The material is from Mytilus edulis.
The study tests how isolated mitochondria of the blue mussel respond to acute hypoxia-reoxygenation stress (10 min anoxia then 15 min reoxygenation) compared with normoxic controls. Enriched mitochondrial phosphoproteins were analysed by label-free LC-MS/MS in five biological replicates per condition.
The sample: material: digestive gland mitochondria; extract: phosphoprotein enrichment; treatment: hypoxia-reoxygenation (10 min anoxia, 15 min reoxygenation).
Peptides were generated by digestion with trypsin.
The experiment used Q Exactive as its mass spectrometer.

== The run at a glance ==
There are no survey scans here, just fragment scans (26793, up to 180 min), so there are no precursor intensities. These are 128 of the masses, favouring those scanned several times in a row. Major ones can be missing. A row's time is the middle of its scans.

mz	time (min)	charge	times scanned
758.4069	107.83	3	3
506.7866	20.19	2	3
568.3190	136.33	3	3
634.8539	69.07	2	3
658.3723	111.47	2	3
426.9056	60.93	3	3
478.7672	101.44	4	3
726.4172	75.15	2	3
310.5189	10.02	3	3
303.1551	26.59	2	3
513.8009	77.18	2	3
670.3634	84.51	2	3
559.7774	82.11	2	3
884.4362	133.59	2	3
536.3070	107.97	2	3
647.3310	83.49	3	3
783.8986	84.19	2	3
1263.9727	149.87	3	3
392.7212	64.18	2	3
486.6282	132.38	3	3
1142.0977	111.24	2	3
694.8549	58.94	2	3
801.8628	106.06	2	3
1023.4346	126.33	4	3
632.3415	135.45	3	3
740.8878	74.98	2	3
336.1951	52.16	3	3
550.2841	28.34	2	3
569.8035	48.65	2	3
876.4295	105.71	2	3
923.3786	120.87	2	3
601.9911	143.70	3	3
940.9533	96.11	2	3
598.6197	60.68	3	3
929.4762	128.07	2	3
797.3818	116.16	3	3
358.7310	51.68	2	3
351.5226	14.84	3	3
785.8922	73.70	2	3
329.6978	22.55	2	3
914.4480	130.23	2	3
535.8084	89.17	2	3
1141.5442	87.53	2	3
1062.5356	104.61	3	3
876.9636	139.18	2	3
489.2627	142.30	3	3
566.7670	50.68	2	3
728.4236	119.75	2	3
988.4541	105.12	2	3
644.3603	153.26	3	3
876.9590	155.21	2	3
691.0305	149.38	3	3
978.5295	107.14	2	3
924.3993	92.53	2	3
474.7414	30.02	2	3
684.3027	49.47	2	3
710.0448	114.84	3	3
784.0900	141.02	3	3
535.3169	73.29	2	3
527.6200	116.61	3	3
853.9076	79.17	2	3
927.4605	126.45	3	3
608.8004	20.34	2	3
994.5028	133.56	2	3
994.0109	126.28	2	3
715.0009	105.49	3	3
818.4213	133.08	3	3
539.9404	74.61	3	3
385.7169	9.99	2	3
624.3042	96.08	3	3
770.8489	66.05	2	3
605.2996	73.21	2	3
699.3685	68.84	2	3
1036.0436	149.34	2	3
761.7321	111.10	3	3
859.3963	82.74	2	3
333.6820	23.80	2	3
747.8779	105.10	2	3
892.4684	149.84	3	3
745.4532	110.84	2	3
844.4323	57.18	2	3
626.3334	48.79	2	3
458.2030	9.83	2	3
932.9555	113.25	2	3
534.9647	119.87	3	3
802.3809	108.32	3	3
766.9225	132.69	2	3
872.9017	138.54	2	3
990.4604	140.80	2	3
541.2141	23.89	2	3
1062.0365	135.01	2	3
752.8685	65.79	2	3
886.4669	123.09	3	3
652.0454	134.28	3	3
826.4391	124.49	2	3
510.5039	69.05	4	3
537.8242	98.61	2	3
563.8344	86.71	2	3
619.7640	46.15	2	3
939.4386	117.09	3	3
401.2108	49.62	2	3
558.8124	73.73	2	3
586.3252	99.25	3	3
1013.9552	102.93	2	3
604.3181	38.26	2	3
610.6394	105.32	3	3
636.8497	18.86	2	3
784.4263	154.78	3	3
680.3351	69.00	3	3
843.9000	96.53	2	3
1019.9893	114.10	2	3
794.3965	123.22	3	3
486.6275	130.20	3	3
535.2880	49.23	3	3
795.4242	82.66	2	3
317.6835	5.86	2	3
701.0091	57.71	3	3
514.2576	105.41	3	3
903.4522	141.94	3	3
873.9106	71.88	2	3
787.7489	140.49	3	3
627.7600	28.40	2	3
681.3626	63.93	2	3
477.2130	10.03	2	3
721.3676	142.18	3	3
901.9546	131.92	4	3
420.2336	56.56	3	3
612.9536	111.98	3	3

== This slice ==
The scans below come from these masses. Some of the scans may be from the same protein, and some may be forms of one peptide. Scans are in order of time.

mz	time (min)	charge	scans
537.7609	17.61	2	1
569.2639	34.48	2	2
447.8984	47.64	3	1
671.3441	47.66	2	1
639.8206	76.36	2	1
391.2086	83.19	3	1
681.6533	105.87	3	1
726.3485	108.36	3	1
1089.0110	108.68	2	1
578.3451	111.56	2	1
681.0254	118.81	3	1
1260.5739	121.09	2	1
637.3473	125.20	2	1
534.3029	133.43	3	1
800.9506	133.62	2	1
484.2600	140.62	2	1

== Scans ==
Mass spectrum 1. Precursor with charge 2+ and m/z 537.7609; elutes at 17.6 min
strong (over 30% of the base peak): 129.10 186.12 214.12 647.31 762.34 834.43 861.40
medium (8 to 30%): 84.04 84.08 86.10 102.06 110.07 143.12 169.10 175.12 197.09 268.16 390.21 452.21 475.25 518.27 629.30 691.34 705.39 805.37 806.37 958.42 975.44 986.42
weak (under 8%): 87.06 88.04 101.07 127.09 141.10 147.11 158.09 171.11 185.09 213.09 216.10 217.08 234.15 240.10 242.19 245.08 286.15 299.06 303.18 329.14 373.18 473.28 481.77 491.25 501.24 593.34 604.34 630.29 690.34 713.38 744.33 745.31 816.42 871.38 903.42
Matched peaks: 84.04 E-H2O immonium, 87.06 N immonium, 88.04 D immonium, 101.07 Q immonium, 102.06 E immonium, 158.09 y1-NH3, 175.12 y1, 186.12 a2, 197.09 b2-NH3, 214.12 b2, 216.10 int(QS), 217.08 int(DE-CO), 245.08 int(DE), 286.15 y2-NH3, 303.18 y2, 329.14 int(NVD), 373.18 y3-NH3, 390.21 y3, 501.24 y4-NH3, 518.27 y4, 629.30 y5-H2O, 630.29 y5-NH3, 647.31 y5, 744.33 y6-H2O, 745.31 y6-NH3, 762.34 y6, 861.40 y7, 958.42 y8-NH3, 975.44 y8
Best match: VNVDEQSQR, 0.99
Protein: Aconitate hydratase, mitochondrial (MEDL_32490, A0A8S3SJQ9)

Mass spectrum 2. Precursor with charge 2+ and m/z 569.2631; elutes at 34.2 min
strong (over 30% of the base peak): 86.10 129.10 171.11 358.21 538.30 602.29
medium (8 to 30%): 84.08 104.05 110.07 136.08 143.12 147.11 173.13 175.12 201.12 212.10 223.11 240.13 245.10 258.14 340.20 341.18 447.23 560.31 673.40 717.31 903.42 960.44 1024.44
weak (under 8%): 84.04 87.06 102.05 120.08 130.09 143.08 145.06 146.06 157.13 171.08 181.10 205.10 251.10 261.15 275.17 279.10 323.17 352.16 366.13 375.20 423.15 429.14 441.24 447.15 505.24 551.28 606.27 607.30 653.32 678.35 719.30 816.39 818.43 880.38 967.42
Matched peaks: 84.08 K-NH3 immonium, 86.10 L/I immonium, 87.06 N immonium, 104.05 M immonium, 129.10 y1-H2O, 130.09 y1-NH3, 136.08 Y immonium, 143.12 a2, 145.06 int(GS), 147.11 y1, 171.11 b2, 212.10 int(PN), 223.11 int(SY-CO), 240.13 b3-H2O, 245.10 int(PM[Oxidation]), 251.10 int(SY), 258.14 b3, 261.15 y2, 279.10 int(YD), 340.20 y3-H2O, 341.18 y3-NH3, 358.21 y3, 366.13 int(SYD), 423.15 int(GSYD), 441.24 y4-CH4SO, 505.24 y4, 538.30 y5-CH4SO, 602.29 y5, 653.32 y6-CH4SO, 816.39 y7-CH4SO, 880.38 y7, 903.42 y8-CH4SO, 960.44 y9-CH4SO, 967.42 y8, 1024.44 y9
Best match: LGSYDPM[Oxidation]PNK, 0.99
Protein: Small ribosomal subunit protein bS16m (MEDL_42595, A0A8S3TDY9)

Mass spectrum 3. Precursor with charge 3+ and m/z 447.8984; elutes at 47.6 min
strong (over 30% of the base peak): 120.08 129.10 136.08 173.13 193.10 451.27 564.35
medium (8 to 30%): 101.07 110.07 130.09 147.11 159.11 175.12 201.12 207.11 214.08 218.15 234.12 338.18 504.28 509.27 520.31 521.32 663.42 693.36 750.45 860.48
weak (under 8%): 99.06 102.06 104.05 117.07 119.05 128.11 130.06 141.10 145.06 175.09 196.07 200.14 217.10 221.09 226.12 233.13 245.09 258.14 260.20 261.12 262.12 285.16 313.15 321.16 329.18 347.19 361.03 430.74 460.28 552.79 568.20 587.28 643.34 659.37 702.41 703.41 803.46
Matched peaks: 102.06 E immonium, 120.08 F immonium, 129.10 y1-H2O, 130.09 y1-NH3, 136.08 Y immonium, 147.11 y1, 193.10 a2, 200.14 y2-H2O, 201.12 y2-NH3, 218.15 y2, 221.09 b2, 234.12 int(NF-CO), 262.12 int(NF), 329.18 y3-H2O, 347.19 y3, 430.74 y8 2+, 460.28 y4, 504.28 y9 2+, 552.79 y10-NH3 2+, 702.41 y6, 803.46 y7, 860.48 y8
Best match: GYNFGTNKLEAK, 0.99
Protein: VDAC2 (MEDL_32492, A0A8S3SPQ5)
Further peaks fit a co-eluting peptide: GSSVILYR [z=2] - 145.06 b2, 175.12 y1, 338.18 y2, 451.27 y3, 564.35 y4, 663.42 y5, 750.45 y6

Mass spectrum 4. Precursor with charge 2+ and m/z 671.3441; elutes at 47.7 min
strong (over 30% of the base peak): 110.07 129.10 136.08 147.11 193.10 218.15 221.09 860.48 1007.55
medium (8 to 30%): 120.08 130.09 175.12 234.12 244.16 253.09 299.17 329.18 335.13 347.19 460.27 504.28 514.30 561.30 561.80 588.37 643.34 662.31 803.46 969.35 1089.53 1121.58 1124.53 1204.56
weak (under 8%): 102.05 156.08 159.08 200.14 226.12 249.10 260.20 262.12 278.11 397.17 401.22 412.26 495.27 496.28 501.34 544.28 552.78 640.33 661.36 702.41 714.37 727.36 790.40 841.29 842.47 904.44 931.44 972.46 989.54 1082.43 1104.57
Same neutral mass as scan 3, in a different charge state and at about the same time. The peaks in common include that scan's y1, y2, y3, y4, y6, y7, y8 and y9 2+.
Matched peaks: 102.05 E immonium, 120.08 F immonium, 129.10 y1-H2O, 130.09 y1-NH3, 136.08 Y immonium, 147.11 y1, 159.08 int(GT), 193.10 a2, 200.14 y2-H2O, 218.15 y2, 221.09 b2, 234.12 int(NF-CO), 262.12 int(NF), 278.11 int(YN), 329.18 y3-H2O, 335.13 b3, 347.19 y3, 460.27 y4, 495.27 y9-H2O 2+, 504.28 y9 2+, 552.78 y10-NH3 2+, 561.30 y10 2+, 561.80 y10 2+ isotope, 588.37 y5, 702.41 y6, 803.46 y7, 842.47 y8-H2O, 860.48 y8, 989.54 y9-H2O, 1007.55 y9, 1104.57 y10-NH3, 1121.58 y10, 1124.53 b10
Best match: GYNFGTNKLEAK, 0.99
Protein: VDAC2 (MEDL_32492, A0A8S3SPQ5)

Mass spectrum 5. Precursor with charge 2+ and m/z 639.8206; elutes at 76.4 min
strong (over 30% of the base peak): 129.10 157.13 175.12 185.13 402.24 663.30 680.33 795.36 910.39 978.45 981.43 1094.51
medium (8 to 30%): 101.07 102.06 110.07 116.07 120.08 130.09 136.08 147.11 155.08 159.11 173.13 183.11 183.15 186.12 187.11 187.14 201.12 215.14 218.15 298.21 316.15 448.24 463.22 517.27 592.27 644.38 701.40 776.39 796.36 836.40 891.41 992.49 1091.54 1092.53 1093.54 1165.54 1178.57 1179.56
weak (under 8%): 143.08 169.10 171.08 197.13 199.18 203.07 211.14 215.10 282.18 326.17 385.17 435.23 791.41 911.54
Matched peaks: 101.07 Q immonium, 136.08 Y immonium, 157.13 a2, 175.12 y1, 185.13 b2, 298.21 b3, 402.24 y3, 517.27 y4, 663.30 y5-NH3, 680.33 y5, 795.36 y6, 910.39 y7, 981.43 y8, 1094.51 y9, 1165.54 y10
Best match: LALADDYDQVR, 0.99
Protein: ATPeV0D (MEDL_1625, A0A8S3PWX2)

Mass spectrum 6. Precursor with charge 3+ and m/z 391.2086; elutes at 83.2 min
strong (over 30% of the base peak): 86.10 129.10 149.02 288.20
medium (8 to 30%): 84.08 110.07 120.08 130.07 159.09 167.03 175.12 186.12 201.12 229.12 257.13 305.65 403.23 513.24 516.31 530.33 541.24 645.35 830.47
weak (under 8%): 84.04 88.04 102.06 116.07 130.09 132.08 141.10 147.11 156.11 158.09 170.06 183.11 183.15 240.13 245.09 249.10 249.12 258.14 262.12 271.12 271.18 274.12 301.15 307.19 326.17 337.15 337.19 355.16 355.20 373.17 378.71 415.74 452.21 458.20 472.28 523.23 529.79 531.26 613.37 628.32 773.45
Matched peaks: 84.04 E-H2O immonium, 84.08 K-NH3 immonium, 86.10 L/I immonium, 88.04 D immonium, 102.06 a1, 158.09 y1-NH3, 159.09 W immonium, 175.12 y1, 240.13 b2-H2O, 258.14 b2, 271.12 b4-H2O 2+, 271.18 y2-NH3, 288.20 y2, 307.19 y5 2+, 326.17 int(PLD), 355.16 b3-H2O, 373.17 b3, 403.23 y3, 516.31 y4, 541.24 b4-H2O, 613.37 y5
Best match: EKDWPLDIR, 0.99
Protein: Aconitate hydratase, mitochondrial (MEDL_32490, A0A8S3SJQ9)
Further peaks fit a co-eluting peptide: LDLGKDLEIR [z=3] - 229.12 b2, 530.33 y4, 645.35 y5, 773.45 y6, 830.47 y7

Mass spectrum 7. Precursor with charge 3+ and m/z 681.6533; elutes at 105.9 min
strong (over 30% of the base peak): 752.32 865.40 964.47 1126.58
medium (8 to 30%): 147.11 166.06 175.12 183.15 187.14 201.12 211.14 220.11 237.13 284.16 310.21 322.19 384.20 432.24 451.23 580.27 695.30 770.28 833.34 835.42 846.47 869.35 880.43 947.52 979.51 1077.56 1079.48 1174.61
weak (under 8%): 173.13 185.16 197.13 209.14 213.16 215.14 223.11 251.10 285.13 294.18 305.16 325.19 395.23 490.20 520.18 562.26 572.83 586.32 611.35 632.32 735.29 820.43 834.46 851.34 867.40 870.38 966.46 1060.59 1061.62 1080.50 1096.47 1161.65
Matched peaks: 175.12 y1, 183.15 int(PI-CO), 185.16 int(IV-CO), 197.13 int(VP), 211.14 int(PI), 213.16 int(IV), 223.11 a2, 251.10 b2, 305.16 y2-NH3, 310.21 int(VPI), 322.19 y2, 451.23 y3, 562.26 y4-H2O, 580.27 y4, 695.30 y5, 735.29 y6-NH3, 752.32 y6, 770.28 b7, 851.34 b8-H2O, 865.40 y7, 869.35 b8, 964.47 y8, 1077.56 y9, 1079.48 b10, 1174.61 y10
Best match: YSSSTEDVPIVIGDEEFR, 0.99
Protein: Multifunctional fusion protein (MEDL_18359, A0A8S3R7Q7)

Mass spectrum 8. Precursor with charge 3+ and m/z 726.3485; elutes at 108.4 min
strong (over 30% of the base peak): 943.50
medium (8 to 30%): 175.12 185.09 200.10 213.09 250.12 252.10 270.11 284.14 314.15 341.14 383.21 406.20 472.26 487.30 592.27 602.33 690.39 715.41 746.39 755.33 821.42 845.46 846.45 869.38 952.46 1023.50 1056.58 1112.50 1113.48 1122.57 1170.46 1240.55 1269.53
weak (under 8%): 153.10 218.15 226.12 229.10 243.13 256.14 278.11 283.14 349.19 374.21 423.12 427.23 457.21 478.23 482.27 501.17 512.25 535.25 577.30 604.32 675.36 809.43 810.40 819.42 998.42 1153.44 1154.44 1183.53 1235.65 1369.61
Matched peaks: 175.12 y1, 200.10 b2, 314.15 b3, 383.21 int(PWV), 406.20 y4, 427.23 b4, 482.27 int(PWVV), 535.25 y5, 592.27 y6, 755.33 y7, 809.43 b7, 869.38 y8, 998.42 y9, 1153.44 y11-NH3, 1154.44 y11-NH3 isotope, 1170.46 y11, 1269.53 y12
Best match: AQNLPWVVVGDENYGEGSSR, 0.99
Protein: Aconitate hydratase, mitochondrial (MEDL_32490, A0A8S3SJQ9)
Further peaks fit a co-eluting peptide: DPGAC[Carbamidomethyl]MMLVEMAK [z=2] - 213.09 b2, 218.15 y2, 270.11 b3, 341.14 b4, 349.19 y3, 478.23 y4, 501.17 b5, 577.30 y5, 690.39 y6, 821.42 y7, 952.46 y8, 1112.50 y9, 1183.53 y10, 1240.55 y11

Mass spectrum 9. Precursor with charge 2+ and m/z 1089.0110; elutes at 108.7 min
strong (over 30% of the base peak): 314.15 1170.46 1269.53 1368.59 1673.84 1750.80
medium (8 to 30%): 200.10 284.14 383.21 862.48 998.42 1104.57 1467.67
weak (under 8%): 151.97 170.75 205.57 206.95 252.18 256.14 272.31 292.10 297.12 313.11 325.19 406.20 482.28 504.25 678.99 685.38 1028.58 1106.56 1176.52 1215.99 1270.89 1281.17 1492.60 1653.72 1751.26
Same neutral mass as scan 8, in a different charge state and at about the same time. Recurring here: that scan's b2, b3, y4, y9, y11 and y12.
Matched peaks: 200.10 b2, 256.14 int(PW-CO), 284.14 int(PW), 297.12 b3-NH3, 314.15 b3, 325.19 int(NLP), 383.21 int(PWV), 406.20 y4, 998.42 y9, 1170.46 y11, 1269.53 y12, 1368.59 y13, 1467.67 y14, 1750.80 y16
Best match: AQNLPWVVVGDENYGEGSSR, 0.99
Protein: Aconitate hydratase, mitochondrial (MEDL_32490, A0A8S3SJQ9)

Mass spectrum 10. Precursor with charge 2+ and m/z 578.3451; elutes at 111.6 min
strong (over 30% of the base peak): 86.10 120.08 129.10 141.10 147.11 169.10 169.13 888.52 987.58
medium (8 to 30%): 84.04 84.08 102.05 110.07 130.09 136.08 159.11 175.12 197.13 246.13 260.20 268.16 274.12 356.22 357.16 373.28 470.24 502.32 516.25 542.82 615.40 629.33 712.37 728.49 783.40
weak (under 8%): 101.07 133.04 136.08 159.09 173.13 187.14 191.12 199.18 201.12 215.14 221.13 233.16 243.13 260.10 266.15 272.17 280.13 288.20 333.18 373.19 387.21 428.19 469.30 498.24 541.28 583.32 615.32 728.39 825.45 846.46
Matched peaks: 84.04 E-H2O immonium, 84.08 K-NH3 immonium, 86.10 L/I immonium, 102.05 E immonium, 129.10 y1-H2O, 130.09 y1-NH3, 133.04 C(cam) immonium, 141.10 a2, 147.11 y1, 169.10 b2, 169.13 int(PV-CO), 197.13 int(PV), 215.14 int(IE-CO), 243.13 int(IE), 246.13 int(C[Carbamidomethyl]L-CO), 260.10 int(VC[Carbamidomethyl]), 260.20 y2, 268.16 b3, 274.12 int(C[Carbamidomethyl]L), 356.22 int(LIE), 357.16 int(PVC[Carbamidomethyl]), 373.19 int(VC[Carbamidomethyl]L), 373.28 y3, 387.21 int(C[Carbamidomethyl]LI), 428.19 b4, 469.30 int(LIEL), 470.24 int(PVC[Carbamidomethyl]L), 502.32 y4, 516.25 int(C[Carbamidomethyl]LIE), 541.28 b5, 542.82 y9 2+, 583.32 int(PVC[Carbamidomethyl]LI), 615.40 y5, 712.37 int(PVC[Carbamidomethyl]LIE), 728.49 y6, 783.40 b7, 888.52 y7, 987.58 y8
Best match: APVC[Carbamidomethyl]LIELLK, 0.99
Protein: Armadillo repeat-containing domain-containing protein (MEDL_34993, A0A8S3SIK3)

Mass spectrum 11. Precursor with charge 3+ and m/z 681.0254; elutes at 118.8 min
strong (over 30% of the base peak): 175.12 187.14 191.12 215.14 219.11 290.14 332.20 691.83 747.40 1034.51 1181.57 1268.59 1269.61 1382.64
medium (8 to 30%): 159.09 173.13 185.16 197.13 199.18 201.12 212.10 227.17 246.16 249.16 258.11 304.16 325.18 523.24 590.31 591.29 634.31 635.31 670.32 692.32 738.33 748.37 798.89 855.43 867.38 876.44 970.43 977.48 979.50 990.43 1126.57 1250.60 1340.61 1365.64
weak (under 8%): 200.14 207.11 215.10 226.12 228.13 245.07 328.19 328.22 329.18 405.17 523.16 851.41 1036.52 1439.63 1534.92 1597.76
Matched peaks: 175.12 y1, 187.14 int(IT-CO), 191.12 a2, 197.13 int(IT-H2O), 199.18 int(II-CO), 200.14 int(IN-CO), 215.14 int(IT), 219.11 b2, 227.17 int(II), 228.13 int(IN), 290.14 y2, 328.22 int(IIT), 329.18 int(TIN), 332.20 b3, 405.17 y3, 591.29 y10 2+, 634.31 y5, 691.83 y12 2+, 747.40 y6, 748.37 y13 2+, 798.89 y14 2+, 855.43 y15 2+, 876.44 y7, 977.48 y8, 1034.51 y9, 1181.57 y10, 1250.60 y11-H2O, 1268.59 y11, 1365.64 y12-NH3, 1382.64 y12
Best match: AFIITINSFGTELTKDDR, 0.99
Protein: ATPeV0D (MEDL_1625, A0A8S3PWX2)

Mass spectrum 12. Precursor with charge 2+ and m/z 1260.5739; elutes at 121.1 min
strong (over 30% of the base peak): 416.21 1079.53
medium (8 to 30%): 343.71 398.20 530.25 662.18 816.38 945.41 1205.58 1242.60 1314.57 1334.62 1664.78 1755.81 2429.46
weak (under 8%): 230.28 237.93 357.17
Matched peaks: 357.17 b4, 398.20 y4-H2O, 416.21 y4, 530.25 y5, 816.38 y9, 945.41 y10, 1205.58 y12, 1314.57 b11, 1334.62 y13
Best match: AVADC[Carbamidomethyl]FTEYKELFEGAGTNPGDK isolated at M+1, 0.90
Protein: ATPeV0D (MEDL_1625, A0A8S3PWX2)

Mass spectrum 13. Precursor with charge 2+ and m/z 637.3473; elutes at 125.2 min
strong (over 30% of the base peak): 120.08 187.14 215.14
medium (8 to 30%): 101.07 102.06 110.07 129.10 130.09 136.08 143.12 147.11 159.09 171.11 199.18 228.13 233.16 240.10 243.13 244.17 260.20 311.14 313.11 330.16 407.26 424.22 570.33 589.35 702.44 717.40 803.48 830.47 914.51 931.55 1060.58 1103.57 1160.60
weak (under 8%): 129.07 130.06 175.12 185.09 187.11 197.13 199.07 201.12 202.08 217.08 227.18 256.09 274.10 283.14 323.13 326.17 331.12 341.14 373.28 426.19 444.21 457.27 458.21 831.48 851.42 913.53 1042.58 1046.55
Matched peaks: 102.06 E immonium, 120.08 F immonium, 129.10 y1-H2O, 130.09 y1-NH3, 136.08 Y immonium, 143.12 a2, 147.11 y1, 171.11 b2, 202.08 int(GGS), 228.13 b3, 256.09 int(GSE-H2O), 260.20 y2, 274.10 int(GSE), 330.16 int(SEI), 331.12 int(GGSE), 407.26 y3, 424.22 int(IFY), 426.19 b5-H2O, 444.21 b5, 458.21 int(FYF), 570.33 y4, 717.40 y5, 1046.55 y8, 1103.57 y9, 1160.60 y10
Best match: LGGSEIFYFLK, 0.99
Protein: Dolichol-phosphate mannosyltransferase subunit 1 (MEDL_14449, A0A8S3QXZ8)

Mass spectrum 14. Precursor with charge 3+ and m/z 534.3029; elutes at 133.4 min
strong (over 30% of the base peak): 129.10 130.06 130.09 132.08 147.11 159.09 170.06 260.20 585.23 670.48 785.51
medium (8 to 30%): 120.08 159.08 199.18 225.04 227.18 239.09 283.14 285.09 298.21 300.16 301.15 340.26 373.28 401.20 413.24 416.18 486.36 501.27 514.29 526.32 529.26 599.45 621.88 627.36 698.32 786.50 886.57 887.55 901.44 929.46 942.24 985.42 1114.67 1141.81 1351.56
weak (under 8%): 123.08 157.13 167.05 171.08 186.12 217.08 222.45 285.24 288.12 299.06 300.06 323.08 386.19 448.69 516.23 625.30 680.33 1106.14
Matched peaks: 129.10 y1-H2O, 130.09 y1-NH3, 147.11 y1, 159.09 W immonium, 186.12 int(GK), 199.18 int(LI-CO), 217.08 int(TD), 227.18 int(LI), 260.20 y2, 288.12 int(TDA), 298.21 int(ALI), 300.16 int(DAL), 301.15 int(DGK), 340.26 int(LIL), 373.28 y3, 401.20 int(ITDA), 413.24 int(DALI), 416.18 int(DGKD), 486.36 y4, 585.23 b5-NH3, 599.45 y5, 621.88 y11 2+, 670.48 y6, 698.32 b6-NH3, 785.51 y7, 886.57 y8, 985.42 b9-NH3, 1114.67 y10
Best match: WDGKDITDALILIK, 0.99
Protein: Aconitate hydratase, mitochondrial (MEDL_32490, A0A8S3SJQ9)

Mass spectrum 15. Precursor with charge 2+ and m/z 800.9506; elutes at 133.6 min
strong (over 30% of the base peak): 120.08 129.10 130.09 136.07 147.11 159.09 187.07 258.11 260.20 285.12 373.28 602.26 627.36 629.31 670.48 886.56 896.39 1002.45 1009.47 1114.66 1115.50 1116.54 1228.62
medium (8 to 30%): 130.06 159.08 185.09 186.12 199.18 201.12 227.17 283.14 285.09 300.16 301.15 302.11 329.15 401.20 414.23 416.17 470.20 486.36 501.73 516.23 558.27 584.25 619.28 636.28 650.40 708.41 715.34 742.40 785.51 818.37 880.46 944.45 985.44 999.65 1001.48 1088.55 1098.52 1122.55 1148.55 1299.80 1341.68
Same neutral mass as scan 14, in a different charge state and at about the same time. Shared peaks include scan 14's y1, y2, y3, y4, y6, y7, y8 and y10.
Matched peaks: 129.10 y1-H2O, 130.09 y1-NH3, 147.11 y1, 159.08 int(DA-CO), 159.09 W immonium, 186.12 int(GK), 187.07 int(DA), 199.18 int(LI-CO), 227.17 int(LI), 260.20 y2, 300.16 int(DAL), 301.15 int(DGK), 302.11 b2, 373.28 y3, 401.20 int(ITDA), 414.23 int(GKDI), 470.20 b4-NH3, 486.36 y4, 501.73 b9 2+, 558.27 b10 2+, 584.25 b5-H2O, 602.26 b5, 650.40 y12 2+, 670.48 y6, 715.34 b6, 785.51 y7, 886.56 y8, 985.44 b9-NH3, 999.65 y9, 1002.45 b9, 1098.52 b10-NH3, 1114.66 y10, 1228.62 b11, 1299.80 y12, 1341.68 b12
Best match: WDGKDITDALILIK, 0.99
Protein: Aconitate hydratase, mitochondrial (MEDL_32490, A0A8S3SJQ9)

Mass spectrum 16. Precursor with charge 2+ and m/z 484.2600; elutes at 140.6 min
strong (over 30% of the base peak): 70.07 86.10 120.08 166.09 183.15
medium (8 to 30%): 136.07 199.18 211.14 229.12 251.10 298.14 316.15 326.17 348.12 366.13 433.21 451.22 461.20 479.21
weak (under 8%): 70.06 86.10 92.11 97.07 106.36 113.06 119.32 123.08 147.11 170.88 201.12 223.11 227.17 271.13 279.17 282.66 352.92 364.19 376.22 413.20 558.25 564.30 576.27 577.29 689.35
Matched peaks: 70.07 P immonium, 86.10 L/I immonium, 120.08 F immonium, 136.07 Y immonium, 166.09 y1, 183.15 int(IP-CO), 201.12 a2, 211.14 int(IP), 223.11 int(SY-CO), 229.12 b2, 251.10 int(SY), 279.17 y2, 298.14 b3-H2O, 316.15 b3, 348.12 int(DSY-H2O), 364.19 int(SYI), 366.13 int(DSY), 376.22 y3, 451.22 a4, 461.20 b4-H2O, 479.21 b4, 689.35 b6
Best match: IDSYIPIF, 0.99
Protein: ATPeV0D (MEDL_1625, A0A8S3PWX2)

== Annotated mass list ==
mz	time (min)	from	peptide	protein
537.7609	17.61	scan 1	VNVDEQSQR	Aconitate hydratase, mitochondrial (A0A8S3SJQ9)
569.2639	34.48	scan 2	LGSYDPM[Oxidation]PNK	Small ribosomal subunit protein bS16m (A0A8S3TDY9)
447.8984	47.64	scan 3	GYNFGTNKLEAK	VDAC2 (A0A8S3SPQ5)
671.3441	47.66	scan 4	GYNFGTNKLEAK	VDAC2 (A0A8S3SPQ5)
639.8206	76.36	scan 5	LALADDYDQVR	ATPeV0D (A0A8S3PWX2)
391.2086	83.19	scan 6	EKDWPLDIR	Aconitate hydratase, mitochondrial (A0A8S3SJQ9)
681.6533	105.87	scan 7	YSSSTEDVPIVIGDEEFR	Multifunctional fusion protein (A0A8S3R7Q7)
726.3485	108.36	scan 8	AQNLPWVVVGDENYGEGSSR	Aconitate hydratase, mitochondrial (A0A8S3SJQ9)
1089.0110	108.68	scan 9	AQNLPWVVVGDENYGEGSSR	Aconitate hydratase, mitochondrial (A0A8S3SJQ9)
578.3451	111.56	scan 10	APVC[Carbamidomethyl]LIELLK	Armadillo repeat-containing domain-containing protein (A0A8S3SIK3)
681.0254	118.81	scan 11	AFIITINSFGTELTKDDR	ATPeV0D (A0A8S3PWX2)
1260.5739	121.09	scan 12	AVADC[Carbamidomethyl]FTEYKELFEGAGTNPGDK isolated at M+1	ATPeV0D (A0A8S3PWX2)
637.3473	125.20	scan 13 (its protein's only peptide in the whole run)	LGGSEIFYFLK	Dolichol-phosphate mannosyltransferase subunit 1 (A0A8S3QXZ8) (rests on one peptide)
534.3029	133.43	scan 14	WDGKDITDALILIK	Aconitate hydratase, mitochondrial (A0A8S3SJQ9)
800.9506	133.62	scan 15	WDGKDITDALILIK	Aconitate hydratase, mitochondrial (A0A8S3SJQ9)
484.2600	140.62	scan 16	IDSYIPIF	ATPeV0D (A0A8S3PWX2)

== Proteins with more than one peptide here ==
- Scans 1, 6, 8, 9, 14 and 15: 4 peptides of Aconitate hydratase, mitochondrial (MEDL_32490, A0A8S3SJQ9). These scans cover residues 297-305, 483-491, 501-514 and 579-598 of its 707 residues.
- Scans 5, 11, 12 and 16: 4 peptides of ATPeV0D (MEDL_1625, A0A8S3PWX2). These scans cover residues 149-166, 184-217 and 273-280 of its 280 residues.